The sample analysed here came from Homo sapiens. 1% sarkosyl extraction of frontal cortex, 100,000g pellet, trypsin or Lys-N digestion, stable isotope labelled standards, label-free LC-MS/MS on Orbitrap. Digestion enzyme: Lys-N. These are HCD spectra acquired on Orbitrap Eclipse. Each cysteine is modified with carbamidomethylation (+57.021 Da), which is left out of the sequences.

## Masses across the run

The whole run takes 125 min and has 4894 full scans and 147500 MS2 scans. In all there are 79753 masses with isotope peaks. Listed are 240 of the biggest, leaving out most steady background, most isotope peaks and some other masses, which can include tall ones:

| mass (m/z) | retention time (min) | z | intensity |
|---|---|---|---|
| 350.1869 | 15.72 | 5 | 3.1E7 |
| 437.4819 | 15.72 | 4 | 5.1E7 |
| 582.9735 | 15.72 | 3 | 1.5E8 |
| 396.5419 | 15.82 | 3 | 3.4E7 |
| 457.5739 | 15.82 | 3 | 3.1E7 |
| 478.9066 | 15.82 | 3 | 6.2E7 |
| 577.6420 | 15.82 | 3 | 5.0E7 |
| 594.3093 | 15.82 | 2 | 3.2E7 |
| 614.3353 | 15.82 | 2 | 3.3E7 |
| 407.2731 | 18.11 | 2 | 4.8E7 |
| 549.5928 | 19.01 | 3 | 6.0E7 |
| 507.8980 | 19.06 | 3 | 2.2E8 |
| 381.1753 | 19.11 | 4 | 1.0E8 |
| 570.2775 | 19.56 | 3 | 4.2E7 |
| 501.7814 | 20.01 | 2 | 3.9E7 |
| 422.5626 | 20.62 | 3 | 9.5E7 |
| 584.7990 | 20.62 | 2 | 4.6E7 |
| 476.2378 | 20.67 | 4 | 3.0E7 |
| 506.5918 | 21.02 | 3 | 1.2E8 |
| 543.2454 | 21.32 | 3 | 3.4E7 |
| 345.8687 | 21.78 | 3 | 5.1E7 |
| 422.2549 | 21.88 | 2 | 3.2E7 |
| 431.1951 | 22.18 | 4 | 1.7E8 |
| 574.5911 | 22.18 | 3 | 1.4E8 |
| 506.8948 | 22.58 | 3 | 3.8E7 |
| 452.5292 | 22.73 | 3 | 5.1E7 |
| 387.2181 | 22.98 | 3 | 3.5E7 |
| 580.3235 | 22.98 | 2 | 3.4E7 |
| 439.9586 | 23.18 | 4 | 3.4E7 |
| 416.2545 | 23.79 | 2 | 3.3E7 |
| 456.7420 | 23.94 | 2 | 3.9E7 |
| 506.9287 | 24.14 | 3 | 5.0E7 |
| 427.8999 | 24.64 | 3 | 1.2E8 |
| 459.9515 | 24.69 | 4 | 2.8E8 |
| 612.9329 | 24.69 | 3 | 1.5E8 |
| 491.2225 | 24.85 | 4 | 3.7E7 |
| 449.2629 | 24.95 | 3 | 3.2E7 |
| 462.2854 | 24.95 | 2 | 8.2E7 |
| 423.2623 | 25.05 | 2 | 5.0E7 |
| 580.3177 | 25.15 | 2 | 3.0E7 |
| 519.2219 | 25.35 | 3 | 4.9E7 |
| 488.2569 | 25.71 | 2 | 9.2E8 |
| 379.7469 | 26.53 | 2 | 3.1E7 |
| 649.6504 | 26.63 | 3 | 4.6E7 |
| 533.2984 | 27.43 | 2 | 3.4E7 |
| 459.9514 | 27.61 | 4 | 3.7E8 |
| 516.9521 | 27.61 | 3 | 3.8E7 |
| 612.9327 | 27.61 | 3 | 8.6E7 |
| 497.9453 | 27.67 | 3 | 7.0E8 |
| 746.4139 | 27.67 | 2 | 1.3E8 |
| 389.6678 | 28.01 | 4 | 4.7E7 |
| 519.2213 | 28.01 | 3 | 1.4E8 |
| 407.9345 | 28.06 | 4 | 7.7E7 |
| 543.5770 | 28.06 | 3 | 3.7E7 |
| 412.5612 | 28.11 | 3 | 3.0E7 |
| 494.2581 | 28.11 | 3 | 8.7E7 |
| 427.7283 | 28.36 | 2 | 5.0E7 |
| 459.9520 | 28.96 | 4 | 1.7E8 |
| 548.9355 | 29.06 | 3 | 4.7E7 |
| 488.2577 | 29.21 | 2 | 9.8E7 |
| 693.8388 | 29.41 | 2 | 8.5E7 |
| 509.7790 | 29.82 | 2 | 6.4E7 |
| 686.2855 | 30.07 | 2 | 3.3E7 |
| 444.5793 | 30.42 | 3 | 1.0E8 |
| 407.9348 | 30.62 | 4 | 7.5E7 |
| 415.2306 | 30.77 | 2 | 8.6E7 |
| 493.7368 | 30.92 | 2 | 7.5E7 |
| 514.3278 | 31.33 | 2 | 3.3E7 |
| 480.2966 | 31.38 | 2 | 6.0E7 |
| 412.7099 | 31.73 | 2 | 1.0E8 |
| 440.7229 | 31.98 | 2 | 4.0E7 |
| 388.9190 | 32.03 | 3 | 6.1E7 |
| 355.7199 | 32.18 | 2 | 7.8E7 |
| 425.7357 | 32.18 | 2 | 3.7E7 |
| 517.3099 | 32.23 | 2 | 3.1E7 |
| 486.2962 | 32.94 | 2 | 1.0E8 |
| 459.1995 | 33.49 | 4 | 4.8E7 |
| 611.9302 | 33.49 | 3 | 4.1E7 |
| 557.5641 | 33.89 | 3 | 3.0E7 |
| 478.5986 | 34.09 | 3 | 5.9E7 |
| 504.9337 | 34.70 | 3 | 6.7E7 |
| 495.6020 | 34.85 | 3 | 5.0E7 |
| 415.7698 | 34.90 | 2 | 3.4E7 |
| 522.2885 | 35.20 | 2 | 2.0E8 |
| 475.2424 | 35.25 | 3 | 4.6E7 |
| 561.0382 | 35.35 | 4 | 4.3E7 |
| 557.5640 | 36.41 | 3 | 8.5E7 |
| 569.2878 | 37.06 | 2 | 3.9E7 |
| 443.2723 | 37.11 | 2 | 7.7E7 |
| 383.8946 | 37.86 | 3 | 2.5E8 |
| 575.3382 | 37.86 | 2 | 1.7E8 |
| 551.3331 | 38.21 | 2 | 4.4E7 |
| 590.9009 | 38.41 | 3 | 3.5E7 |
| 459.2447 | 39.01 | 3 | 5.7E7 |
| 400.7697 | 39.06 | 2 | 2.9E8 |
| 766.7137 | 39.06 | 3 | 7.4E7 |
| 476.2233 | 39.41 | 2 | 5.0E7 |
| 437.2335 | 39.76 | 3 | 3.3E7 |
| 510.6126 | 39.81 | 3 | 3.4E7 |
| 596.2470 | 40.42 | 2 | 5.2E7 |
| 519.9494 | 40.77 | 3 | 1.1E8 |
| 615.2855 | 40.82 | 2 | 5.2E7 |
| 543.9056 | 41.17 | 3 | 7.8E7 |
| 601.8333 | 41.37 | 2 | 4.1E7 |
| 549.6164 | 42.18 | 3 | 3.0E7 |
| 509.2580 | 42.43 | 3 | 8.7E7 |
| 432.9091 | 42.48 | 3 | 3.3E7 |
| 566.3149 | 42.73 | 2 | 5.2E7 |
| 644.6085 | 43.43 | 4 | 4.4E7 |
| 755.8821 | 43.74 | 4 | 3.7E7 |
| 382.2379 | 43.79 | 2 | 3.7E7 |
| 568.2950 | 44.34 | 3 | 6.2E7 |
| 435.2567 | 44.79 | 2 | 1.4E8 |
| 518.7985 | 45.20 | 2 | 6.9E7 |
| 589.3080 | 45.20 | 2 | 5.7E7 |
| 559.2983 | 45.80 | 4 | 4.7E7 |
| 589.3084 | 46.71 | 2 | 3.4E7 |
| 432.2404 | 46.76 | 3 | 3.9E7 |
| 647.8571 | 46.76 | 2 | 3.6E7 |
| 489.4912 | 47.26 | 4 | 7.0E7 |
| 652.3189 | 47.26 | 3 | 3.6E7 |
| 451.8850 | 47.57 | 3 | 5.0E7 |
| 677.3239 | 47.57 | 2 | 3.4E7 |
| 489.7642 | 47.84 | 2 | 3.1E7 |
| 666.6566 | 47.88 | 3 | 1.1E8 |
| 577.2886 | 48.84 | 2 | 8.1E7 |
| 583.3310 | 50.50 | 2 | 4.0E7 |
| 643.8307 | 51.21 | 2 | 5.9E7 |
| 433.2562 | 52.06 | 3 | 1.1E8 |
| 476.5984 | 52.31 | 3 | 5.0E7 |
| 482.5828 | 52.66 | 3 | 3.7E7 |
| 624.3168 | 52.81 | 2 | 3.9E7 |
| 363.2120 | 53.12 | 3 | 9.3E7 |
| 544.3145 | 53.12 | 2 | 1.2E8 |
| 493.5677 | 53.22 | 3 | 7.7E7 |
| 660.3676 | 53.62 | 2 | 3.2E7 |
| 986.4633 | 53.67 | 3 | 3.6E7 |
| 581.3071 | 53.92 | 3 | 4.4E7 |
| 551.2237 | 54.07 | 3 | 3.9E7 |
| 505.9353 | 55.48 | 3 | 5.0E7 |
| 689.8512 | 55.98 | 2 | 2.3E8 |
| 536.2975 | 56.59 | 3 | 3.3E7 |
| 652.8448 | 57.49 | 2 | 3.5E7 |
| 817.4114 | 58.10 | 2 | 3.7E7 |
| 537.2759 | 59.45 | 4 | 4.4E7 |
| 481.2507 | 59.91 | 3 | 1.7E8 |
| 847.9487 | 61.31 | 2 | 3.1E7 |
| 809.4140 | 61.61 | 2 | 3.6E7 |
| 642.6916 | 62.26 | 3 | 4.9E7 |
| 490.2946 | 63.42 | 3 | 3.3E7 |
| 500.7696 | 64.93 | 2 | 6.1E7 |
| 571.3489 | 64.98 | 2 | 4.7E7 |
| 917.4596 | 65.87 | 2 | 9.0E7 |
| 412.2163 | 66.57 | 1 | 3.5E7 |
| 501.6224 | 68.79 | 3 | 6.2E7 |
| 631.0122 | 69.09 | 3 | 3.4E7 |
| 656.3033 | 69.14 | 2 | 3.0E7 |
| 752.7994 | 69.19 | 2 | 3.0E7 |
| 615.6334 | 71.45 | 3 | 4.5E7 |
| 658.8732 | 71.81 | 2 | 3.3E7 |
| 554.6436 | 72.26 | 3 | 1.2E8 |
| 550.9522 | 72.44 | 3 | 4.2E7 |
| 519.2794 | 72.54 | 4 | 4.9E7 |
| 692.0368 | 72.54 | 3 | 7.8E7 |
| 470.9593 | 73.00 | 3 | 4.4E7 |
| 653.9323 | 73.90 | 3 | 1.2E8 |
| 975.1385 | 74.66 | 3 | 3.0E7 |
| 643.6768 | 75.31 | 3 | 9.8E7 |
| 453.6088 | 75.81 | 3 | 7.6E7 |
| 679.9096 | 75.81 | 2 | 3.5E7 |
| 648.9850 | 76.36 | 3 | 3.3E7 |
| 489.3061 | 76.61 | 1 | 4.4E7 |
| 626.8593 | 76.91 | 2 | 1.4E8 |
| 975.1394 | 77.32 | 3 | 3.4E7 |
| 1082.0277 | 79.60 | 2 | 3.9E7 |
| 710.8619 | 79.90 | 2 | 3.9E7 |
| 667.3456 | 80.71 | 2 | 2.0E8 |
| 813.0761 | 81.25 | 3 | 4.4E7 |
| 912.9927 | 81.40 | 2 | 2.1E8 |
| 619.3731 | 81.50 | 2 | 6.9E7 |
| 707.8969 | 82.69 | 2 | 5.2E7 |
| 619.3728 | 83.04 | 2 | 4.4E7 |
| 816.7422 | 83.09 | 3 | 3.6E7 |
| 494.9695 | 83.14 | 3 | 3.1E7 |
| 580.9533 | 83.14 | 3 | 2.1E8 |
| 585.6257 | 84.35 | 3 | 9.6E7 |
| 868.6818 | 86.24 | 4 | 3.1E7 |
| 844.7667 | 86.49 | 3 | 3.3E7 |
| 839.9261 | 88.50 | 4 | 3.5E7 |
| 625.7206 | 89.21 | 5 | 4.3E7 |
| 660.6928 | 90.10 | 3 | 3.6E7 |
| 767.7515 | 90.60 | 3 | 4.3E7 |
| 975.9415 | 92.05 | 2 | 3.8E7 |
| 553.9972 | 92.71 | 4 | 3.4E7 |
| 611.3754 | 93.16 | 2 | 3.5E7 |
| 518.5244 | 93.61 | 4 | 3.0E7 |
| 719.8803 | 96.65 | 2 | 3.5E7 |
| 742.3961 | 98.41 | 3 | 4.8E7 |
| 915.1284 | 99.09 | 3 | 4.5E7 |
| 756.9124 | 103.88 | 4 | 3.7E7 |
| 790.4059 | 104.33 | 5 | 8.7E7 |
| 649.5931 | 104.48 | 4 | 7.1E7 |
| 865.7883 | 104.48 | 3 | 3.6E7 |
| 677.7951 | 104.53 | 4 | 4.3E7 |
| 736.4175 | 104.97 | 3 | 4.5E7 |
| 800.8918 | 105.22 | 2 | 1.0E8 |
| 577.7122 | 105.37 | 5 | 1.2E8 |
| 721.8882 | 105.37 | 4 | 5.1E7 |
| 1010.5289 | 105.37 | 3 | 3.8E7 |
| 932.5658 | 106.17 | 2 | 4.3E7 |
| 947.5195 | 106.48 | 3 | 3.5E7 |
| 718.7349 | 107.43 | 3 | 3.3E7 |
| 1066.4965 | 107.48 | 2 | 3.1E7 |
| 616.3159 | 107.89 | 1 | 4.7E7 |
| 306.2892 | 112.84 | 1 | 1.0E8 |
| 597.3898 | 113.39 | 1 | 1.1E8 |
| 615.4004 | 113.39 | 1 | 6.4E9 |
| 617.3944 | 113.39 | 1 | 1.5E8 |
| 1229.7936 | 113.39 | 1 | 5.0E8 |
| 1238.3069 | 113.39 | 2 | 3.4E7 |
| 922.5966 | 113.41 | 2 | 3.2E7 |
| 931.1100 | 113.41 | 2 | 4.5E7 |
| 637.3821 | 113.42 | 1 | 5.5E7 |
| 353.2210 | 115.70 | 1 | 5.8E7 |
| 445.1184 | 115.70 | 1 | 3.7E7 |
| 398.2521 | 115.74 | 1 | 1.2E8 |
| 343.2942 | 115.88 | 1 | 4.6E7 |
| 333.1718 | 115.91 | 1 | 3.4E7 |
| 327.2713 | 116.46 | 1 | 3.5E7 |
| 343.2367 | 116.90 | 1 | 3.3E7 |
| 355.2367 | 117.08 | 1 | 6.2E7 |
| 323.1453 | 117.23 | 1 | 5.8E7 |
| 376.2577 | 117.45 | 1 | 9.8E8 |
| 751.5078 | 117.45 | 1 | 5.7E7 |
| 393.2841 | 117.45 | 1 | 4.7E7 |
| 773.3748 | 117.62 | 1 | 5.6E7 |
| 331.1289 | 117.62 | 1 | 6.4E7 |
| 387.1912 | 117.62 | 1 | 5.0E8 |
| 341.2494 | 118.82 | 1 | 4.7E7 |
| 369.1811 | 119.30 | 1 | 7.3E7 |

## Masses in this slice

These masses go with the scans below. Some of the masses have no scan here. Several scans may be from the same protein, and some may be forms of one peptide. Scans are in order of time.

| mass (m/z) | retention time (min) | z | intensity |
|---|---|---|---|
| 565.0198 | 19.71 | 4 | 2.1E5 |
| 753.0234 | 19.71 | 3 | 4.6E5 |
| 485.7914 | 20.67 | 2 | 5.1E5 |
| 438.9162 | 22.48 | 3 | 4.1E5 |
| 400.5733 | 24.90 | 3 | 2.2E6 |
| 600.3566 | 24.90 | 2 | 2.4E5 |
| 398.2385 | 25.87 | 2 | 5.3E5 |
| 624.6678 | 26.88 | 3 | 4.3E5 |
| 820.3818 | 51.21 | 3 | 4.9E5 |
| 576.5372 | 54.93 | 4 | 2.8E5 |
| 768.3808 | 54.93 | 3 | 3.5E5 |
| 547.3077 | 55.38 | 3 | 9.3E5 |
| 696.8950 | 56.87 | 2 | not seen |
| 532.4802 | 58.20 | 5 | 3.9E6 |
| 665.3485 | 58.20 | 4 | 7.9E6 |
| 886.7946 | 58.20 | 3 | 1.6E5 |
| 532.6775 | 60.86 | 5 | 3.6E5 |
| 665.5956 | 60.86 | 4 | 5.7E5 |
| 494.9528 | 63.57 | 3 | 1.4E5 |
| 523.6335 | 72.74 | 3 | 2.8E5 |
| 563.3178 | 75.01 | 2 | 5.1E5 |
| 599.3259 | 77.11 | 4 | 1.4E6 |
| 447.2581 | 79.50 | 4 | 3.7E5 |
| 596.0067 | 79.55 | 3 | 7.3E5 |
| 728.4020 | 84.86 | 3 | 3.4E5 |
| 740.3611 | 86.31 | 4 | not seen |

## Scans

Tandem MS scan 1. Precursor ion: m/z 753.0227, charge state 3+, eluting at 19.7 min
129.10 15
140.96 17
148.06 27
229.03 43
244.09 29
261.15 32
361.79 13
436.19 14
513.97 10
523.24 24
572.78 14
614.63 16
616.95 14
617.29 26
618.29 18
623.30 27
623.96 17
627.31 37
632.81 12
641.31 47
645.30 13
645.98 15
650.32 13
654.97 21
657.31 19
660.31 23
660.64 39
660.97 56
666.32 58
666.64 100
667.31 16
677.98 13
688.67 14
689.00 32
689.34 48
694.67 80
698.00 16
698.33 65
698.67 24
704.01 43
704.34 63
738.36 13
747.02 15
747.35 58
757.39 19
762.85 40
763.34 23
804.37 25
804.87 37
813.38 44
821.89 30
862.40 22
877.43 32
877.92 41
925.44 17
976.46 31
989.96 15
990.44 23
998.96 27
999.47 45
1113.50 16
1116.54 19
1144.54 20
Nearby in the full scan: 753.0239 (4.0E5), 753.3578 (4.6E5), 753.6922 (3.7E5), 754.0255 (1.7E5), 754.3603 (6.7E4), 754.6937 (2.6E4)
Best match: KNRTQEQCVHNETKNELE - 99%
Protein: Dynamin-like GTPase OPA1, mitochondrial (OPA1, O60313)
Marked peaks:
129.10 15 n/a
140.96 17 n/a
148.06 27 y1+
229.03 43 n/a
244.09 29 internal-NE
261.15 32 y2+
361.79 13 n/a
436.19 14 n/a
513.97 10 n/a
523.24 24 b8++
572.78 14 b9++
614.63 16 n/a
616.95 14 n/a
617.29 26 n/a
618.29 18 n/a
623.30 27 n/a
623.96 17 n/a
627.31 37 n/a
632.81 12 n/a
641.31 47 b10++
645.30 13 n/a
645.98 15 n/a
650.32 13 n/a
654.97 21 n/a
657.31 19 n/a
660.31 23 n/a
660.64 39 n/a
660.97 56 n/a
666.32 58 n/a
666.64 100 n/a
667.31 16 n/a
677.98 13 n/a
688.67 14 n/a
689.00 32 n/a
689.34 48 b11-H2O++
694.67 80 n/a
698.00 16 n/a
698.33 65 b11++
698.67 24 n/a
704.01 43 n/a
704.34 63 n/a
738.36 13 n/a
747.02 15 p-H2O+++
747.35 58 p-NH3+++
757.39 19 b6+
762.85 40 b12++
763.34 23 n/a
804.37 25 b13-H2O++
804.87 37 b13-NH3++
813.38 44 b13++
821.89 30 n/a
862.40 22 y7+
877.43 32 b14++
877.92 41 n/a
925.44 17 b15-H2O++
976.46 31 y8+
989.96 15 b16-H2O++
990.44 23 b16-NH3++
998.96 27 b16++
999.47 45 y16-NH3++
1113.50 16 y9+
1116.54 19 n/a
1144.54 20 b9+

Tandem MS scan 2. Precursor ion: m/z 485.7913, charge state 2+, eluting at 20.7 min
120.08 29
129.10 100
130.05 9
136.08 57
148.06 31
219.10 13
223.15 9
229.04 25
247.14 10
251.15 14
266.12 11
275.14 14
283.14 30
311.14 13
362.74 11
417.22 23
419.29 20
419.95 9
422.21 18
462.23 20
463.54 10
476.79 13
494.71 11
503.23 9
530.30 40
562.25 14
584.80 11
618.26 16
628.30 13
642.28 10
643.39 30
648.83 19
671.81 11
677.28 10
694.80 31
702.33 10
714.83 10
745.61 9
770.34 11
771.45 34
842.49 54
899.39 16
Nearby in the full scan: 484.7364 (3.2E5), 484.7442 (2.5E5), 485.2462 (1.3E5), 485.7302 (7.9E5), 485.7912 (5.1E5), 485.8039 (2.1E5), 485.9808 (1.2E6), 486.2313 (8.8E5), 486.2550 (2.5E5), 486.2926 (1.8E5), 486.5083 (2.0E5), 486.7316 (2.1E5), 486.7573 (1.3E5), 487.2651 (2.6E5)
Best match: KAQILAGGRG - 99%
Protein: Succinate--CoA ligase [GDP-forming] subunit beta, mitochondrial (SUCLG2, Q96I99)
Marked peaks:
120.08 29 n/a
129.10 100 n/a
130.05 9 n/a
136.08 57 n/a
148.06 31 n/a
219.10 13 n/a
223.15 9 n/a
229.04 25 n/a
247.14 10 n/a
251.15 14 n/a
266.12 11 n/a
275.14 14 n/a
283.14 30 n/a
311.14 13 n/a
362.74 11 n/a
417.22 23 y5+
419.29 20 n/a
419.95 9 n/a
422.21 18 n/a
462.23 20 n/a
463.54 10 n/a
476.79 13 p-H2O++
494.71 11 n/a
503.23 9 n/a
530.30 40 y6+
562.25 14 n/a
584.80 11 n/a
618.26 16 n/a
628.30 13 n/a
642.28 10 n/a
643.39 30 y7+
648.83 19 n/a
671.81 11 n/a
677.28 10 n/a
694.80 31 n/a
702.33 10 n/a
714.83 10 n/a
745.61 9 n/a
770.34 11 n/a
771.45 34 y8+
842.49 54 y9+
899.39 16 n/a

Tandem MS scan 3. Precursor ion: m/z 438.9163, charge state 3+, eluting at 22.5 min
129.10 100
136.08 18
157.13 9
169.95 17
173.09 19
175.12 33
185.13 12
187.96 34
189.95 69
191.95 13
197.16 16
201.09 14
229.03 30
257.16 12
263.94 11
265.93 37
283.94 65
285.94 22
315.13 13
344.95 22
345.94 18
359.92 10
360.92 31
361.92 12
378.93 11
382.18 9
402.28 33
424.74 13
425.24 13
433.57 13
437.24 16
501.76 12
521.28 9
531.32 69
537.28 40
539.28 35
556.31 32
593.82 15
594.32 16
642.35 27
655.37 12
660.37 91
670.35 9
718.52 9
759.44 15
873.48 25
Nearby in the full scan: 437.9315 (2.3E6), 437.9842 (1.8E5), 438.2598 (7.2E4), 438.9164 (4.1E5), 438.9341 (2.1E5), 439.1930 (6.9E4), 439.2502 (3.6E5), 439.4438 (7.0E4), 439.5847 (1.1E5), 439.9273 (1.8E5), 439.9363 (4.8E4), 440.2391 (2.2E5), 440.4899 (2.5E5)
Best match: KIAENVEEVKR - 98%
Protein: Syntaxin-1A (STX1A, Q16623)
Marked peaks:
129.10 100 n/a
136.08 18 n/a
157.13 9 internal-IA-CO
169.95 17 n/a
173.09 19 internal-AE-CO
175.12 33 y1+
185.13 12 internal-IA
187.96 34 n/a
189.95 69 n/a
191.95 13 n/a
197.16 16 n/a
201.09 14 internal-AE
229.03 30 n/a
257.16 12 y4-H2O++
263.94 11 n/a
265.93 37 n/a
283.94 65 n/a
285.94 22 n/a
315.13 13 internal-AEN
344.95 22 n/a
345.94 18 n/a
359.92 10 n/a
360.92 31 n/a
361.92 12 n/a
378.93 11 n/a
382.18 9 n/a
402.28 33 y3+
424.74 13 n/a
425.24 13 b4-NH3+
433.57 13 n/a
437.24 16 y7++
501.76 12 y8++
521.28 9 n/a
531.32 69 y4+
537.28 40 y9++
539.28 35 b5-NH3+
556.31 32 b5+
593.82 15 y10++
594.32 16 y10++ iso1
642.35 27 y5-H2O+
655.37 12 b6+
660.37 91 y5+
670.35 9 n/a
718.52 9 n/a
759.44 15 y6+
873.48 25 y7+

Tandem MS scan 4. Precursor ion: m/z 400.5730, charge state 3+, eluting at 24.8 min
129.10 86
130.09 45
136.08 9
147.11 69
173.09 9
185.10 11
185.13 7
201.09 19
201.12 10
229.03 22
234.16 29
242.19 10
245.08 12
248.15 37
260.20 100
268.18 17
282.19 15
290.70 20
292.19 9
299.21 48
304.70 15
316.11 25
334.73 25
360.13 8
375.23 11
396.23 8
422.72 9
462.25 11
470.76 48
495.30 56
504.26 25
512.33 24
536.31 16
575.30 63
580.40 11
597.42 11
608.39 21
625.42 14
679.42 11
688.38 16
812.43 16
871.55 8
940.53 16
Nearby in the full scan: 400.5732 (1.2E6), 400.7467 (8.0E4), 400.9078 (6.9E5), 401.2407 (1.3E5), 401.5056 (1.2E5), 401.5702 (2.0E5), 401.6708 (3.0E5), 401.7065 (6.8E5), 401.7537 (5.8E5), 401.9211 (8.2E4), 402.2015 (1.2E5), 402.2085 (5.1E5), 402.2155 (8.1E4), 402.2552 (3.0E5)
Best match: KRVQLAEDLK - 99%
Protein: Dynamin-like GTPase OPA1, mitochondrial (OPA1, O60313)
Marked peaks:
129.10 86 y1-H2O+
130.09 45 y1-NH3+
136.08 9 n/a
147.11 69 y1+
173.09 9 internal-AE-CO
185.10 11 n/a
185.13 7 internal-LA
201.09 19 internal-AE
201.12 10 n/a
229.03 22 n/a
234.16 29 n/a
242.19 10 y2-H2O+
245.08 12 internal-ED
248.15 37 b4-NH3++
260.20 100 y2+
268.18 17 b2-NH3+
282.19 15 n/a
290.70 20 n/a
292.19 9 n/a
299.21 48 n/a
304.70 15 b5-NH3++
316.11 25 internal-AED
334.73 25 n/a
360.13 8 n/a
375.23 11 y3+
396.23 8 n/a
422.72 9 n/a
462.25 11 b8-NH3++
470.76 48 b8++
495.30 56 b4-NH3+
504.26 25 y4+
512.33 24 b4+
536.31 16 y9++
575.30 63 y5+
580.40 11 n/a
597.42 11 a5+
608.39 21 b5-NH3+
625.42 14 b5+
679.42 11 b6-NH3+
688.38 16 y6+
812.43 16 n/a
871.55 8 n/a
940.53 16 b8+

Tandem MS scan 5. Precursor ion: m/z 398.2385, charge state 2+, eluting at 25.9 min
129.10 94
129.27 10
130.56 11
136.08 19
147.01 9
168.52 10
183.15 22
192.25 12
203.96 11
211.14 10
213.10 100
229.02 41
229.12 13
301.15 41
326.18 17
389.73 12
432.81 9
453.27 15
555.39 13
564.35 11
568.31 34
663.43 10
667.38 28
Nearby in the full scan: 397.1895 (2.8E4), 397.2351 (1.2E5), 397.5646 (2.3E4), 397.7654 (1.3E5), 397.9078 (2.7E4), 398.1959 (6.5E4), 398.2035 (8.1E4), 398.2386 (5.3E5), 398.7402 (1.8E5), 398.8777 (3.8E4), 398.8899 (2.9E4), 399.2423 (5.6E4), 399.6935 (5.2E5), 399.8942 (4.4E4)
Best match: KVELIHG - 98%
Protein: Cytoskeleton-associated protein 5 (CKAP5, Q14008)
Marked peaks:
129.10 94 n/a
129.27 10 n/a
130.56 11 n/a
136.08 19 n/a
147.01 9 n/a
168.52 10 n/a
183.15 22 n/a
192.25 12 n/a
203.96 11 n/a
211.14 10 b2-NH3+
213.10 100 y2+
229.02 41 n/a
229.12 13 n/a
301.15 41 n/a
326.18 17 y3+
389.73 12 p-NH3++
432.81 9 n/a
453.27 15 b4-NH3+
555.39 13 n/a
564.35 11 n/a
568.31 34 y5+
663.43 10 n/a
667.38 28 y6+

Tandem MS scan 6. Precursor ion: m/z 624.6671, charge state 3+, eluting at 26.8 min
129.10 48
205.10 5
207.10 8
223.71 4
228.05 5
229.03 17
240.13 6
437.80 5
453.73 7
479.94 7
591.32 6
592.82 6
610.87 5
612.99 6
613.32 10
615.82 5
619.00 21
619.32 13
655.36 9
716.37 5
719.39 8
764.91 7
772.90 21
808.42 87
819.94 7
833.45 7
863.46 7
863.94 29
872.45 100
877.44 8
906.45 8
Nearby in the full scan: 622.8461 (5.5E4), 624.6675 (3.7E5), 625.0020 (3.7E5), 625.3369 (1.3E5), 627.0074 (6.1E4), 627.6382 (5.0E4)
Best match: KQAILAAQRRGEDVETS - 90%
Protein: Endothelial differentiation-related factor 1 (EDF1, O60869)
Marked peaks:
129.10 48 n/a
205.10 5 n/a
207.10 8 y2+
223.71 4 n/a
228.05 5 n/a
229.03 17 n/a
240.13 6 b2-NH3+
437.80 5 n/a
453.73 7 n/a
479.94 7 n/a
591.32 6 n/a
592.82 6 n/a
610.87 5 n/a
612.99 6 n/a
613.32 10 n/a
615.82 5 n/a
619.00 21 p-NH3+++
619.32 13 n/a
655.36 9 n/a
716.37 5 y13++
719.39 8 b13++
764.91 7 n/a
772.90 21 y14++
808.42 87 y15++
819.94 7 n/a
833.45 7 b15++
863.46 7 n/a
863.94 29 y16-NH3++
872.45 100 y16++
877.44 8 n/a
906.45 8 n/a

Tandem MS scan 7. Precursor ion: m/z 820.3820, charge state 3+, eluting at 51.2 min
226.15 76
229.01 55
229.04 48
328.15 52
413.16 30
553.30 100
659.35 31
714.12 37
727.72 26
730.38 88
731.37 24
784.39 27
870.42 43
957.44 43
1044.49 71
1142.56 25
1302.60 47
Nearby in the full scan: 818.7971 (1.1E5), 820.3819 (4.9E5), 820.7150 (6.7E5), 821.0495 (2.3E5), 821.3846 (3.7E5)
Best match: KFQPASAPAEDCISSSTEPKPDP - 90%
Protein: Cytoskeleton-associated protein 5 (CKAP5, Q14008)
Marked peaks:
226.15 76 internal-PK
229.01 55 n/a
229.04 48 n/a
328.15 52 y3+
413.16 30 internal-PAED
553.30 100 y5+
659.35 31 b6+
714.12 37 n/a
727.72 26 n/a
730.38 88 b7+
731.37 24 n/a
784.39 27 n/a
870.42 43 y8+
957.44 43 y9+
1044.49 71 y10+
1142.56 25 b11+
1302.60 47 b12+

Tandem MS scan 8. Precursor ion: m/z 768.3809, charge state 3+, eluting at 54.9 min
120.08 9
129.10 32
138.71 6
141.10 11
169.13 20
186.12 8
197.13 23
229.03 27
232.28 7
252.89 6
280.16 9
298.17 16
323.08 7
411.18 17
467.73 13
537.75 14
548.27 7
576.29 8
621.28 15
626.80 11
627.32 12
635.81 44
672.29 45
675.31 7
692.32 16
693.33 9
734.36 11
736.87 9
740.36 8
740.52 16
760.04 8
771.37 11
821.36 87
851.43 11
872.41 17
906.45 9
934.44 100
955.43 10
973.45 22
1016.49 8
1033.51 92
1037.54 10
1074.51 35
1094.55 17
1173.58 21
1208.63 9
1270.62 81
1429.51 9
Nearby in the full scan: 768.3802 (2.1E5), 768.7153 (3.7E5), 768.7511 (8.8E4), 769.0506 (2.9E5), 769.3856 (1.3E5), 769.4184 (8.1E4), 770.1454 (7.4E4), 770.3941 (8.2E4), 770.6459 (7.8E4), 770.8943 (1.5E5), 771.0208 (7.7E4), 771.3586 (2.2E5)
Best match: KGCFQAEIVPVTTTVHDDKGT - 99%
Protein: 3-ketoacyl-CoA thiolase, peroxisomal (ACAA1, P09110)
Marked peaks:
120.08 9 immonium F
129.10 32 n/a
138.71 6 n/a
141.10 11 n/a
169.13 20 internal-VP-CO
186.12 8 b2+
197.13 23 internal-VP
229.03 27 n/a
232.28 7 n/a
252.89 6 n/a
280.16 9 internal-PVT-H2O
298.17 16 internal-PVT
323.08 7 n/a
411.18 17 b7++
467.73 13 b8++
537.75 14 y10++
548.27 7 n/a
576.29 8 n/a
621.28 15 b5+
626.80 11 y12-H2O++
627.32 12 n/a
635.81 44 y12++
672.29 45 y6+
675.31 7 n/a
692.32 16 b6+
693.33 9 n/a
734.36 11 n/a
736.87 9 n/a
740.36 8 n/a
740.52 16 n/a
760.04 8 n/a
771.37 11 y7+
821.36 87 b7+
851.43 11 n/a
872.41 17 y8+
906.45 9 a8+
934.44 100 b8+
955.43 10 y9-H2O+
973.45 22 y9+
1016.49 8 b9-NH3+
1033.51 92 b9+
1037.54 10 n/a
1074.51 35 y10+
1094.55 17 n/a
1173.58 21 y11+
1208.63 9 n/a
1270.62 81 y12+
1429.51 9 n/a

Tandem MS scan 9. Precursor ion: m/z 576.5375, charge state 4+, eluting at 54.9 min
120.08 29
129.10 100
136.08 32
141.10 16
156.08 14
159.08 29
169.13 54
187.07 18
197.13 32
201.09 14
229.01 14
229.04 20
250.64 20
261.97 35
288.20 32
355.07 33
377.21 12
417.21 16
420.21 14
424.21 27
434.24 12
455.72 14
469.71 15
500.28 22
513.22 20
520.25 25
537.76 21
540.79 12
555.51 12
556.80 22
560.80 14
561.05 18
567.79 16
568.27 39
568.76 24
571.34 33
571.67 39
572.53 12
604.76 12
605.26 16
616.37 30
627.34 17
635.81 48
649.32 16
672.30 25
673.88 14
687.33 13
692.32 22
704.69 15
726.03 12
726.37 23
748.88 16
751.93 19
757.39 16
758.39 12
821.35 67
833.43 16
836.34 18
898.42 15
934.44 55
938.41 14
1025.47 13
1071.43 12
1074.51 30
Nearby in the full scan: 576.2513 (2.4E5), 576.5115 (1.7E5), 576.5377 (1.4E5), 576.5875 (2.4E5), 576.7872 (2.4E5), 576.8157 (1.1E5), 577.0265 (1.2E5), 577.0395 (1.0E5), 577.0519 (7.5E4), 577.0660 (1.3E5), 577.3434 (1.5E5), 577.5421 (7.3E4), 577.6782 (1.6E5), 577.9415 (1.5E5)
The same neutral mass as scan 8, at another charge and at about the same time. The peaks in common include scan 8's b6+, b7+, b8+, y6+, y10+, y10++ and y12++.
Best match: KGCFQAEIVPVTTTVHDDKGT - 90%
Protein: 3-ketoacyl-CoA thiolase, peroxisomal (ACAA1, P09110)
Marked peaks:
120.08 29 immonium F
129.10 100 n/a
136.08 32 n/a
141.10 16 n/a
156.08 14 n/a
159.08 29 y2-H2O+
169.13 54 n/a
187.07 18 n/a
197.13 32 n/a
201.09 14 n/a
229.01 14 n/a
229.04 20 n/a
250.64 20 n/a
261.97 35 n/a
288.20 32 n/a
355.07 33 n/a
377.21 12 n/a
417.21 16 n/a
420.21 14 y4+
424.21 27 y12+++
434.24 12 n/a
455.72 14 n/a
469.71 15 n/a
500.28 22 n/a
513.22 20 n/a
520.25 25 n/a
537.76 21 y10++
540.79 12 n/a
555.51 12 n/a
556.80 22 n/a
560.80 14 n/a
561.05 18 n/a
567.79 16 n/a
568.27 39 n/a
568.76 24 n/a
571.34 33 n/a
571.67 39 n/a
572.53 12 n/a
604.76 12 n/a
605.26 16 n/a
616.37 30 n/a
627.34 17 n/a
635.81 48 y12++
649.32 16 n/a
672.30 25 y6+
673.88 14 n/a
687.33 13 n/a
692.32 22 b6+
704.69 15 n/a
726.03 12 n/a
726.37 23 n/a
748.88 16 n/a
751.93 19 n/a
757.39 16 n/a
758.39 12 b14-NH3++
821.35 67 b7+
833.43 16 y16-NH3++
836.34 18 n/a
898.42 15 n/a
934.44 55 b8+
938.41 14 n/a
1025.47 13 n/a
1071.43 12 n/a
1074.51 30 y10+

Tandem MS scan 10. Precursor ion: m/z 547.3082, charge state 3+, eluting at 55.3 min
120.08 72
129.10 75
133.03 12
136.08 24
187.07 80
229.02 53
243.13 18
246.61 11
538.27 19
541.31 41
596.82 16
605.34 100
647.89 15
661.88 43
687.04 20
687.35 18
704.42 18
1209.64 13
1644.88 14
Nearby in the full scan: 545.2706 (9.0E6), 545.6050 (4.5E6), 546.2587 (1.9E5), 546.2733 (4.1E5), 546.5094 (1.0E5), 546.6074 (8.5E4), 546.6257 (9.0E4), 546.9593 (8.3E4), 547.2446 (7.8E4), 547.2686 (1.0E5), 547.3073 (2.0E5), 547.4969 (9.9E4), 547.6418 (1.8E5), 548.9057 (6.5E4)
Best match: KNVASPSRIQQIIEG - 90%
Protein: Dynamin-like GTPase OPA1, mitochondrial (OPA1, O60313)
Marked peaks:
120.08 72 n/a
129.10 75 n/a
133.03 12 n/a
136.08 24 n/a
187.07 80 y2-H2O+
229.02 53 n/a
243.13 18 internal-IE
246.61 11 n/a
538.27 19 n/a
541.31 41 b10++
596.82 16 b11-NH3++
605.34 100 b11++
647.89 15 n/a
661.88 43 b12++
687.04 20 n/a
687.35 18 y6+
704.42 18 n/a
1209.64 13 y11-H2O+
1644.88 14 n/a

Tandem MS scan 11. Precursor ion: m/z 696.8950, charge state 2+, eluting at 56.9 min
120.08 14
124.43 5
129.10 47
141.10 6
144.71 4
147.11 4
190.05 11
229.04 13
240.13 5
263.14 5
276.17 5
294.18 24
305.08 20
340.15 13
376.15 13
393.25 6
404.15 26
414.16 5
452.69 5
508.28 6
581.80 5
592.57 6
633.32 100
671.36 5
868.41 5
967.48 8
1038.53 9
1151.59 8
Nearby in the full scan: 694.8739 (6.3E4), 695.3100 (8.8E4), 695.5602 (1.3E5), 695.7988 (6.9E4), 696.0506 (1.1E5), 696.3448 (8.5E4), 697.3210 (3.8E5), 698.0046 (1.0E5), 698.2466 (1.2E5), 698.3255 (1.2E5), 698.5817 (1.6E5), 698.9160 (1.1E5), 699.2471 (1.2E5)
Best match: KLLAVSDRYLGTG - 90%
Protein: Presequence protease, mitochondrial (PITRM1, Q5JRX3)
Marked peaks:
120.08 14 n/a
124.43 5 n/a
129.10 47 n/a
141.10 6 n/a
144.71 4 n/a
147.11 4 n/a
190.05 11 n/a
229.04 13 n/a
240.13 5 n/a
263.14 5 n/a
276.17 5 n/a
294.18 24 n/a
305.08 20 n/a
340.15 13 n/a
376.15 13 n/a
393.25 6 n/a
404.15 26 n/a
414.16 5 n/a
452.69 5 n/a
508.28 6 n/a
581.80 5 n/a
592.57 6 n/a
633.32 100 n/a
671.36 5 n/a
868.41 5 y8+
967.48 8 y9+
1038.53 9 y10+
1151.59 8 y11+

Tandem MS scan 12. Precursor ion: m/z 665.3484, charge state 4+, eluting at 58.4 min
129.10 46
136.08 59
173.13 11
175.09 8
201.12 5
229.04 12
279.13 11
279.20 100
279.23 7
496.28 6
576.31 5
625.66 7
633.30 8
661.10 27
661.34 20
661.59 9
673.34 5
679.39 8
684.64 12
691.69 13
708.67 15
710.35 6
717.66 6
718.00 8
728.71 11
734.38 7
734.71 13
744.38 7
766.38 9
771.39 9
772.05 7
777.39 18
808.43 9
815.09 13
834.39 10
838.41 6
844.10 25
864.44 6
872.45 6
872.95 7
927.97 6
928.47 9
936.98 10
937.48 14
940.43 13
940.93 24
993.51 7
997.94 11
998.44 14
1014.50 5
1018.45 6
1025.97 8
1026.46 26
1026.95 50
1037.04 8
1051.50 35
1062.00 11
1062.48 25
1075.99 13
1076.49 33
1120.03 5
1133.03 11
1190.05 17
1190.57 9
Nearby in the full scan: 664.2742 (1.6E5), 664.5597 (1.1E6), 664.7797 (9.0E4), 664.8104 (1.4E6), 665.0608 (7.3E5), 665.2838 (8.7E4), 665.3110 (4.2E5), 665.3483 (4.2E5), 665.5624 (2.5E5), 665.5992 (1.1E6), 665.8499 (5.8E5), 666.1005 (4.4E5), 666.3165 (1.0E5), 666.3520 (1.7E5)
Best match: KSIEQSIEQEEGLNRSSADLRIR - 99%
Protein: Syntaxin-1A (STX1A, Q16623)
Marked peaks:
129.10 46 n/a
136.08 59 n/a
173.13 11 n/a
175.09 8 n/a
201.12 5 n/a
229.04 12 n/a
279.13 11 n/a
279.20 100 y4++
279.23 7 n/a
496.28 6 y13+++
576.31 5 n/a
625.66 7 n/a
633.30 8 n/a
661.10 27 p-NH3++++
661.34 20 n/a
661.59 9 n/a
673.34 5 b6+
679.39 8 y12++
684.64 12 n/a
691.69 13 y18+++
708.67 15 n/a
710.35 6 n/a
717.66 6 n/a
718.00 8 n/a
728.71 11 n/a
734.38 7 y19+++
734.71 13 n/a
744.38 7 n/a
766.38 9 n/a
771.39 9 n/a
772.05 7 n/a
777.39 18 y20+++
808.43 9 y14++
815.09 13 y21+++
834.39 10 n/a
838.41 6 n/a
844.10 25 y22+++
864.44 6 n/a
872.45 6 y15++
872.95 7 y15++ iso1
927.97 6 y16-H2O++
928.47 9 y16-NH3++
936.98 10 y16++
937.48 14 y16++ iso1
940.43 13 n/a
940.93 24 n/a
993.51 7 y17++
997.94 11 n/a
998.44 14 n/a
1014.50 5 n/a
1018.45 6 n/a
1025.97 8 n/a
1026.46 26 n/a
1026.95 50 n/a
1037.04 8 y18++
1051.50 35 b19++
1062.00 11 n/a
1062.48 25 n/a
1075.99 13 n/a
1076.49 33 n/a
1120.03 5 n/a
1133.03 11 n/a
1190.05 17 n/a
1190.57 9 n/a

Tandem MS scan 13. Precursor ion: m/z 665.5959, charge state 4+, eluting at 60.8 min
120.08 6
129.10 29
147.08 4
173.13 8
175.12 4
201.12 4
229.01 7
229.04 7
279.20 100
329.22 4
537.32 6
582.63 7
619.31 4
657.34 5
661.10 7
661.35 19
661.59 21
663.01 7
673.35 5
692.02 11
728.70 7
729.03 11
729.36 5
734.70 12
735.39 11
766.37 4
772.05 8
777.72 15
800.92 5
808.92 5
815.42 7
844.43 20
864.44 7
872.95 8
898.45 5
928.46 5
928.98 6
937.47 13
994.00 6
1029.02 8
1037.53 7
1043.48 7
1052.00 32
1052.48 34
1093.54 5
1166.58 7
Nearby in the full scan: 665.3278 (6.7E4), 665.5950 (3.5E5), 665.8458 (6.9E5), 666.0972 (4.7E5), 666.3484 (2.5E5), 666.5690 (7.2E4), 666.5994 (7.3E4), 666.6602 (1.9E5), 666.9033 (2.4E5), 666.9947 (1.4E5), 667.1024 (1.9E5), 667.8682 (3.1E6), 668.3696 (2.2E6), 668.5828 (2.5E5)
Compared with scan 12, the neutral mass is about 0.99 Da heavier. Shared peaks include scan 12's b6+ and y4++. Shifted by that mass, divided by the ion's charge: scan 12's b19++ to 1052.00, y14++ to 808.92, y15++ to 872.95, y16++ to 937.47, y17++ to 994.00.
Best match: KSIEQSIEQEEGLN[Deamidated]RSSADLRIR - 90%
Protein: Syntaxin-1A (STX1A, Q16623)
Marked peaks:
120.08 6 n/a
129.10 29 n/a
147.08 4 n/a
173.13 8 internal-SI-CO
175.12 4 y1+
201.12 4 internal-SI
229.01 7 n/a
229.04 7 n/a
279.20 100 y4++
329.22 4 b3+
537.32 6 y9++
582.63 7 n/a
619.31 4 n/a
657.34 5 n/a
661.10 7 p-H2O++++
661.35 19 p-NH3++++
661.59 21 p-NH3++++ iso1
663.01 7 y17+++
673.35 5 b6+
692.02 11 y18+++
728.70 7 n/a
729.03 11 n/a
729.36 5 n/a
734.70 12 y19+++
735.39 11 y13-H2O++
766.37 4 n/a
772.05 8 n/a
777.72 15 y20+++
800.92 5 n/a
808.92 5 y14++
815.42 7 y21+++
844.43 20 y22+++
864.44 7 y15-NH3++
872.95 8 y15++
898.45 5 b8-NH3+
928.46 5 y16-H2O++
928.98 6 n/a
937.47 13 y16++
994.00 6 y17++
1029.02 8 y18-NH3++
1037.53 7 y18++
1043.48 7 b19-NH3++
1052.00 32 b19++
1052.48 34 n/a
1093.54 5 n/a
1166.58 7 n/a

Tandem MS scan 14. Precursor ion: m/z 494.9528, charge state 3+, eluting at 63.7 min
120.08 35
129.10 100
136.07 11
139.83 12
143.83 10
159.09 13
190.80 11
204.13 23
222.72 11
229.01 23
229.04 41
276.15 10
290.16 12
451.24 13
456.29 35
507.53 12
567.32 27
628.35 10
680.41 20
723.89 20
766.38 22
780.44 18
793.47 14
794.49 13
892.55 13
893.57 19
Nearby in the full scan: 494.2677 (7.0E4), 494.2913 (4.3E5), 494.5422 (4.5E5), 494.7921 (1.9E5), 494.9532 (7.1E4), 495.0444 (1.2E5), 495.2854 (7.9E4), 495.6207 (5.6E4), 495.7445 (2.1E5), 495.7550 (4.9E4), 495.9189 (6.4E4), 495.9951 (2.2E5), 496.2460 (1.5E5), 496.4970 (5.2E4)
Best match: unknown

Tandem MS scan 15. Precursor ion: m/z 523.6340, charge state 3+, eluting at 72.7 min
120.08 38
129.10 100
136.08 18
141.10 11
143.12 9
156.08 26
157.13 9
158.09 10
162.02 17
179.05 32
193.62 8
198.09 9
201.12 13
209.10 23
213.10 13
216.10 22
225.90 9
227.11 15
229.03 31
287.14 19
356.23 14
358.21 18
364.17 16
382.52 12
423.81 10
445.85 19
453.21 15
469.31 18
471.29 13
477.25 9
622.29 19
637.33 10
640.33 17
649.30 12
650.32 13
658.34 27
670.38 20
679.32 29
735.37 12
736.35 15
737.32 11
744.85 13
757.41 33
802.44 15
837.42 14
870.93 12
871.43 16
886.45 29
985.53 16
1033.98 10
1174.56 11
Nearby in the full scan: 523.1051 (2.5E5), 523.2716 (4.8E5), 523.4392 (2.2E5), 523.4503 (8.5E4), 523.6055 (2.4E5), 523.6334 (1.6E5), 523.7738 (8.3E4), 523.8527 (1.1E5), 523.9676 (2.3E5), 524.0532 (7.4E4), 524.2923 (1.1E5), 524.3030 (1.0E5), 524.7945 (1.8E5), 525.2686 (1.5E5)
Best match: KEALESVEVLIKNP - 99%
Protein: Cytoskeleton-associated protein 5 (CKAP5, Q14008)
Marked peaks:
120.08 38 n/a
129.10 100 n/a
136.08 18 n/a
141.10 11 n/a
143.12 9 n/a
156.08 26 n/a
157.13 9 n/a
158.09 10 n/a
162.02 17 n/a
179.05 32 n/a
193.62 8 n/a
198.09 9 n/a
201.12 13 n/a
209.10 23 n/a
213.10 13 n/a
216.10 22 n/a
225.90 9 n/a
227.11 15 n/a
229.03 31 n/a
287.14 19 n/a
356.23 14 n/a
358.21 18 y3+
364.17 16 n/a
382.52 12 n/a
423.81 10 n/a
445.85 19 n/a
453.21 15 n/a
469.31 18 n/a
471.29 13 y4+
477.25 9 n/a
622.29 19 n/a
637.33 10 n/a
640.33 17 b6-H2O+
649.30 12 n/a
650.32 13 n/a
658.34 27 b6+
670.38 20 b12++
679.32 29 n/a
735.37 12 n/a
736.35 15 n/a
737.32 11 n/a
744.85 13 n/a
757.41 33 b7+
802.44 15 n/a
837.42 14 n/a
870.93 12 n/a
871.43 16 n/a
886.45 29 b8+
985.53 16 b9+
1033.98 10 n/a
1174.56 11 n/a

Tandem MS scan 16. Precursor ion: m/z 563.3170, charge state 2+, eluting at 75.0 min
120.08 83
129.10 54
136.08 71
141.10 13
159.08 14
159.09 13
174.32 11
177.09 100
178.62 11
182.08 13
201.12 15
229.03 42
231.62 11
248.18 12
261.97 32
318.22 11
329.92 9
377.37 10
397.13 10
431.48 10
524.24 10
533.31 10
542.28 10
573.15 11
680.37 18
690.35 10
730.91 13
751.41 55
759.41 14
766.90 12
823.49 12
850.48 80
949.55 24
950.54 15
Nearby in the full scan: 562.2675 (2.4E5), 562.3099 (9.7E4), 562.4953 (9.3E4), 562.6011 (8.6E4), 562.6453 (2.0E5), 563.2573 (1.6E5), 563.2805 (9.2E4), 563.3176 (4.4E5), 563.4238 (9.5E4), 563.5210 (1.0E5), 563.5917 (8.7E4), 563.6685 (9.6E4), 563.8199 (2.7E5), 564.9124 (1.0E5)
Best match: KALGYFAVVTG - 99%
Protein: Dynamin-like GTPase OPA1, mitochondrial (OPA1, O60313)
Marked peaks:
120.08 83 immonium F
129.10 54 n/a
136.08 71 immonium Y
141.10 13 n/a
159.08 14 y2-H2O+
159.09 13 n/a
174.32 11 n/a
177.09 100 y2+
178.62 11 n/a
182.08 13 n/a
201.12 15 internal-VT
229.03 42 n/a
231.62 11 n/a
248.18 12 n/a
261.97 32 n/a
318.22 11 n/a
329.92 9 n/a
377.37 10 n/a
397.13 10 n/a
431.48 10 n/a
524.24 10 n/a
533.31 10 b5+
542.28 10 n/a
573.15 11 n/a
680.37 18 b6+
690.35 10 n/a
730.91 13 n/a
751.41 55 b7+
759.41 14 n/a
766.90 12 n/a
823.49 12 n/a
850.48 80 b8+
949.55 24 b9+
950.54 15 n/a

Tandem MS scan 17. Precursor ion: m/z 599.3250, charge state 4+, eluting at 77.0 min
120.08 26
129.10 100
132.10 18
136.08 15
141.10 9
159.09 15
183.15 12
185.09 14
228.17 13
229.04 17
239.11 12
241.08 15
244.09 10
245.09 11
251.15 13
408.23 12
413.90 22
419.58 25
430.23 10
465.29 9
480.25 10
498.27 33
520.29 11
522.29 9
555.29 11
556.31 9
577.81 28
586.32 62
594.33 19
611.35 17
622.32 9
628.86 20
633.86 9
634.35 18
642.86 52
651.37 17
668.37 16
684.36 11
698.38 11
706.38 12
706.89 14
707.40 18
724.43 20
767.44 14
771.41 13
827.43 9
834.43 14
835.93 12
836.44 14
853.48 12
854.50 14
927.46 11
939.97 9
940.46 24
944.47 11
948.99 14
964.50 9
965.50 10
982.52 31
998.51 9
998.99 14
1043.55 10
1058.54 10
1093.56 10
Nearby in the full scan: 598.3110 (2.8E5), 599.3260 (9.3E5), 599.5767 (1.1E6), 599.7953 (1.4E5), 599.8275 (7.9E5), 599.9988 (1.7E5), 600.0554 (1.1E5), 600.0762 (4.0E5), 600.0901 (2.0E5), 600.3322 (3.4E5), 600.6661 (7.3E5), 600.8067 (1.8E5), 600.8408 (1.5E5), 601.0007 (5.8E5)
Best match: KVSDKEKIDQLQEELLHTQL - 99%
Protein: Dynamin-like GTPase OPA1, mitochondrial (OPA1, O60313)
Marked peaks:
120.08 26 n/a
129.10 100 n/a
132.10 18 y1+
136.08 15 n/a
141.10 9 n/a
159.09 15 n/a
183.15 12 n/a
185.09 14 n/a
228.17 13 b2+
229.04 17 n/a
239.11 12 internal-HT
241.08 15 n/a
244.09 10 internal-DQ
245.09 11 n/a
251.15 13 internal-LH
408.23 12 b7++
413.90 22 n/a
419.58 25 n/a
430.23 10 b4+
465.29 9 n/a
480.25 10 y4-H2O+
498.27 33 y4+
520.29 11 n/a
522.29 9 b9++
555.29 11 n/a
556.31 9 n/a
577.81 28 b10-NH3++
586.32 62 b10++
594.33 19 y5-NH3+
611.35 17 y5+
622.32 9 n/a
628.86 20 n/a
633.86 9 b11-H2O++
634.35 18 b11-NH3++
642.86 52 b11++
651.37 17 n/a
668.37 16 n/a
684.36 11 n/a
698.38 11 b12-NH3++
706.38 12 n/a
706.89 14 b12++
707.40 18 y6-NH3+
724.43 20 y6+
767.44 14 n/a
771.41 13 b13++
827.43 9 n/a
834.43 14 n/a
835.93 12 b14++
836.44 14 y7-NH3+
853.48 12 y7+
854.50 14 n/a
927.46 11 n/a
939.97 9 n/a
940.46 24 n/a
944.47 11 n/a
948.99 14 n/a
964.50 9 y8-H2O+
965.50 10 y8-NH3+
982.52 31 y8+
998.51 9 n/a
998.99 14 n/a
1043.55 10 b9+
1058.54 10 n/a
1093.56 10 y9-NH3+

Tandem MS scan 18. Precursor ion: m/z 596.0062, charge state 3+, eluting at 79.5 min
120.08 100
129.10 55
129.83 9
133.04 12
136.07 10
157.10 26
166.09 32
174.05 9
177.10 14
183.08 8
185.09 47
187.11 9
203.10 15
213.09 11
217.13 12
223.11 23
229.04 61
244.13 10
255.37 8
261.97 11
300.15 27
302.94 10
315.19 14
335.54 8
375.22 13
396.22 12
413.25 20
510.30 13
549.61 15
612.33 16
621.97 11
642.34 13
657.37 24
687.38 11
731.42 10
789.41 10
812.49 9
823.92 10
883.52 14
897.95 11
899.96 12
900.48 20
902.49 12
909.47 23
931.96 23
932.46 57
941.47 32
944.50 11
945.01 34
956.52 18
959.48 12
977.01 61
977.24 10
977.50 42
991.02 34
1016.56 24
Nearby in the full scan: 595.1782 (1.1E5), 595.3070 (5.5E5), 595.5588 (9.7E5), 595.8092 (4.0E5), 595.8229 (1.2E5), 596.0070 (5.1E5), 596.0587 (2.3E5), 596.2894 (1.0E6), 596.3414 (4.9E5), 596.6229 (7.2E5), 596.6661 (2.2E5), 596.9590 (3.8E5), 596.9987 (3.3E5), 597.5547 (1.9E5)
Best match: KAVNPFLADVDKLKLD - 90%
Protein: Cytoskeleton-associated protein 5 (CKAP5, Q14008)
Marked peaks:
120.08 100 immonium F
129.10 55 n/a
129.83 9 n/a
133.04 12 n/a
136.07 10 n/a
157.10 26 n/a
166.09 32 n/a
174.05 9 n/a
177.10 14 n/a
183.08 8 n/a
185.09 47 n/a
187.11 9 n/a
203.10 15 n/a
213.09 11 n/a
217.13 12 n/a
223.11 23 n/a
229.04 61 n/a
244.13 10 n/a
255.37 8 n/a
261.97 11 n/a
300.15 27 internal-LAD
302.94 10 n/a
315.19 14 n/a
335.54 8 n/a
375.22 13 y3+
396.22 12 b4-NH3+
413.25 20 b4+
510.30 13 b5+
549.61 15 n/a
612.33 16 n/a
621.97 11 n/a
642.34 13 n/a
657.37 24 b6+
687.38 11 y12++
731.42 10 y6+
789.41 10 n/a
812.49 9 y7-H2O+
823.92 10 n/a
883.52 14 n/a
897.95 11 n/a
899.96 12 n/a
900.48 20 n/a
902.49 12 n/a
909.47 23 n/a
931.96 23 n/a
932.46 57 n/a
941.47 32 n/a
944.50 11 n/a
945.01 34 n/a
956.52 18 b9+
959.48 12 n/a
977.01 61 n/a
977.24 10 n/a
977.50 42 n/a
991.02 34 n/a
1016.56 24 y9+

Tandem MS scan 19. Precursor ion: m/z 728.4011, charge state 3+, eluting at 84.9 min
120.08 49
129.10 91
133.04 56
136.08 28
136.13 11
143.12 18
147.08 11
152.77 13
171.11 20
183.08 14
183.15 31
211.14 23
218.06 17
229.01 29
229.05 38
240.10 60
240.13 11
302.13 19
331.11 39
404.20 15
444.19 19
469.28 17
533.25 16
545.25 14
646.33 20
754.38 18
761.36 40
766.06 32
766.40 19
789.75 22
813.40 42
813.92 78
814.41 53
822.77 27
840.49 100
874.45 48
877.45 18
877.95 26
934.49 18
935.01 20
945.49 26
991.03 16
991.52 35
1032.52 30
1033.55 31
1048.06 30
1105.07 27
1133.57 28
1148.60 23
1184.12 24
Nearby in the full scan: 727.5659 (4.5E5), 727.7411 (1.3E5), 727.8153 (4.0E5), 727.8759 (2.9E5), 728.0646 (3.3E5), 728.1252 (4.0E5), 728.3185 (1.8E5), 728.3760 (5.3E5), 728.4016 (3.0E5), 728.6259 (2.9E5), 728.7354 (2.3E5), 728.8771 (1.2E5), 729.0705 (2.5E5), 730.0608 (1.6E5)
Best match: KILNNSGLPITSAIDLEDAAK - 90%
Protein: Succinate--CoA ligase [GDP-forming] subunit beta, mitochondrial (SUCLG2, Q96I99)
Marked peaks:
120.08 49 n/a
129.10 91 y1-H2O+
133.04 56 n/a
136.08 28 n/a
136.13 11 n/a
143.12 18 n/a
147.08 11 n/a
152.77 13 n/a
171.11 20 n/a
183.08 14 n/a
183.15 31 n/a
211.14 23 n/a
218.06 17 n/a
229.01 29 n/a
229.05 38 n/a
240.10 60 n/a
240.13 11 n/a
302.13 19 n/a
331.11 39 n/a
404.20 15 n/a
444.19 19 n/a
469.28 17 b9++
533.25 16 y5+
545.25 14 n/a
646.33 20 y6+
754.38 18 n/a
761.36 40 y7+
766.06 32 n/a
766.40 19 n/a
789.75 22 n/a
813.40 42 n/a
813.92 78 n/a
814.41 53 n/a
822.77 27 n/a
840.49 100 b8+
874.45 48 y8+
877.45 18 n/a
877.95 26 n/a
934.49 18 n/a
935.01 20 n/a
945.49 26 y9+
991.03 16 n/a
991.52 35 n/a
1032.52 30 y10+
1033.55 31 n/a
1048.06 30 n/a
1105.07 27 n/a
1133.57 28 y11+
1148.60 23 n/a
1184.12 24 n/a

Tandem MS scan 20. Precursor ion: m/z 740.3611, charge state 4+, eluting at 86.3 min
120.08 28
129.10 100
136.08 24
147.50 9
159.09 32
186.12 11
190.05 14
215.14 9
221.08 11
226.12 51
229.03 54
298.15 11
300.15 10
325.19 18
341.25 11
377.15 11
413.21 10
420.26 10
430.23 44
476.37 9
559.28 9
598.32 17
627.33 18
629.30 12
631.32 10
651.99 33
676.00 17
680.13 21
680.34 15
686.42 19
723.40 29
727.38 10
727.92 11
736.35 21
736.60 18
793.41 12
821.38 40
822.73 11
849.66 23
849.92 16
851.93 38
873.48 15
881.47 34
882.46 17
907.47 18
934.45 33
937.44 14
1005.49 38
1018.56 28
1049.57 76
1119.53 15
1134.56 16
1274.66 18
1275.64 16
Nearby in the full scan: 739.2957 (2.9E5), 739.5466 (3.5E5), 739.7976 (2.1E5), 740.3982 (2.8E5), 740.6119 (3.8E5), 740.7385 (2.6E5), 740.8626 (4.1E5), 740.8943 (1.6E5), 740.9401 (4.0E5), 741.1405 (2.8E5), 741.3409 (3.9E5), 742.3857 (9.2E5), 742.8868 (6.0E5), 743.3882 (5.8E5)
Best match: KWNDFAEDSLRVIQHNALEDRSISD - 90%
Protein: Dynamin-like GTPase OPA1, mitochondrial (OPA1, O60313)
Marked peaks:
120.08 28 immonium F
129.10 100 n/a
136.08 24 n/a
147.50 9 n/a
159.09 32 immonium W
186.12 11 n/a
190.05 14 n/a
215.14 9 n/a
221.08 11 y2+
226.12 51 n/a
229.03 54 n/a
298.15 11 b2-NH3+
300.15 10 n/a
325.19 18 n/a
341.25 11 n/a
377.15 11 internal-NDF
413.21 10 n/a
420.26 10 n/a
430.23 44 n/a
476.37 9 n/a
559.28 9 y5-H2O+
598.32 17 n/a
627.33 18 n/a
629.30 12 n/a
631.32 10 n/a
651.99 33 b16+++
676.00 17 n/a
680.13 21 n/a
680.34 15 n/a
686.42 19 n/a
723.40 29 n/a
727.38 10 n/a
727.92 11 n/a
736.35 21 n/a
736.60 18 n/a
793.41 12 n/a
821.38 40 y7+
822.73 11 n/a
849.66 23 n/a
849.92 16 n/a
851.93 38 b14++
873.48 15 n/a
881.47 34 n/a
882.46 17 n/a
907.47 18 n/a
934.45 33 y8+
937.44 14 n/a
1005.49 38 y9+
1018.56 28 n/a
1049.57 76 n/a
1119.53 15 y10+
1134.56 16 y20++
1274.66 18 n/a
1275.64 16 n/a

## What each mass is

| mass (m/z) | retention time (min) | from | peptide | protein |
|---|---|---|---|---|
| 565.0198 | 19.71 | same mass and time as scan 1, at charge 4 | KNRTQEQCVHNETKNELE | OPA1 |
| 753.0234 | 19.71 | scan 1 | KNRTQEQCVHNETKNELE | OPA1 |
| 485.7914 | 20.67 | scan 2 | KAQILAGGRG | SUCLG2 |
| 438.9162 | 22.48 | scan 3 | KIAENVEEVKR | STX1A |
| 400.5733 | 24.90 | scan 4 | KRVQLAEDLK | OPA1 |
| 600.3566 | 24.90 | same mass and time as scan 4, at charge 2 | KRVQLAEDLK | OPA1 |
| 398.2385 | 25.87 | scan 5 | KVELIHG | CKAP5 |
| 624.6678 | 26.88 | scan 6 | KQAILAAQRRGEDVETS | EDF1 |
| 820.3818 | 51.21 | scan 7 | KFQPASAPAEDCISSSTEPKPDP | CKAP5 |
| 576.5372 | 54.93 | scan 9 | KGCFQAEIVPVTTTVHDDKGT | ACAA1 |
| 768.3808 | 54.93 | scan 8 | KGCFQAEIVPVTTTVHDDKGT | ACAA1 |
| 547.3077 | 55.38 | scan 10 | KNVASPSRIQQIIEG | OPA1 |
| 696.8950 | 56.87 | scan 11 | KLLAVSDRYLGTG | PITRM1 |
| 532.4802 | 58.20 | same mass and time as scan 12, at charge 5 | KSIEQSIEQEEGLNRSSADLRIR | STX1A |
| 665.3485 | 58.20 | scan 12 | KSIEQSIEQEEGLNRSSADLRIR | STX1A |
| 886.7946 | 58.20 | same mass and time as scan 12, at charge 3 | KSIEQSIEQEEGLNRSSADLRIR | STX1A |
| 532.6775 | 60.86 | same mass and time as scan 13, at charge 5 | KSIEQSIEQEEGLN[Deamidated]RSSADLRIR | STX1A |
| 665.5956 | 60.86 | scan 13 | KSIEQSIEQEEGLN[Deamidated]RSSADLRIR | STX1A |
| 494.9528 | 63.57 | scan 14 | unlabelled | - |
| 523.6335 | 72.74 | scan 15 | KEALESVEVLIKNP | CKAP5 |
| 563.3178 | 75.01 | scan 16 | KALGYFAVVTG | OPA1 |
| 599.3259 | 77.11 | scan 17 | KVSDKEKIDQLQEELLHTQL | OPA1 |
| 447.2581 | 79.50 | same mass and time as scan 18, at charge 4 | KAVNPFLADVDKLKLD | CKAP5 |
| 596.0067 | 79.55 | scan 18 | KAVNPFLADVDKLKLD | CKAP5 |
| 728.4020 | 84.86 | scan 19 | KILNNSGLPITSAIDLEDAAK | SUCLG2 |
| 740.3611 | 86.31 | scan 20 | KWNDFAEDSLRVIQHNALEDRSISD | OPA1 |

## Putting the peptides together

- Scans 1, 4, 10, 16, 17 and 20: 6 peptides of Dynamin-like GTPase OPA1, mitochondrial (OPA1, O60313). These scans cover residues 208-227, 474-488, 494-504, 713-737, 779-796 and 931-940 of its 960 residues.
- Scans 2 and 19: 2 peptides of Succinate--CoA ligase [GDP-forming] subunit beta, mitochondrial (SUCLG2, Q96I99). These scans cover residues 83-92 and 403-423 of its 432 residues.
- Scans 3, 12 and 13: 2 peptides of Syntaxin-1A (STX1A, Q16623). These scans cover residues 46-56 and 94-116 of its 288 residues.
- Scans 5, 7, 15 and 18: 4 peptides of Cytoskeleton-associated protein 5 (CKAP5, Q14008). These scans cover residues 297-310, 473-488, 496-502 and 1102-1124 of its 2032 residues.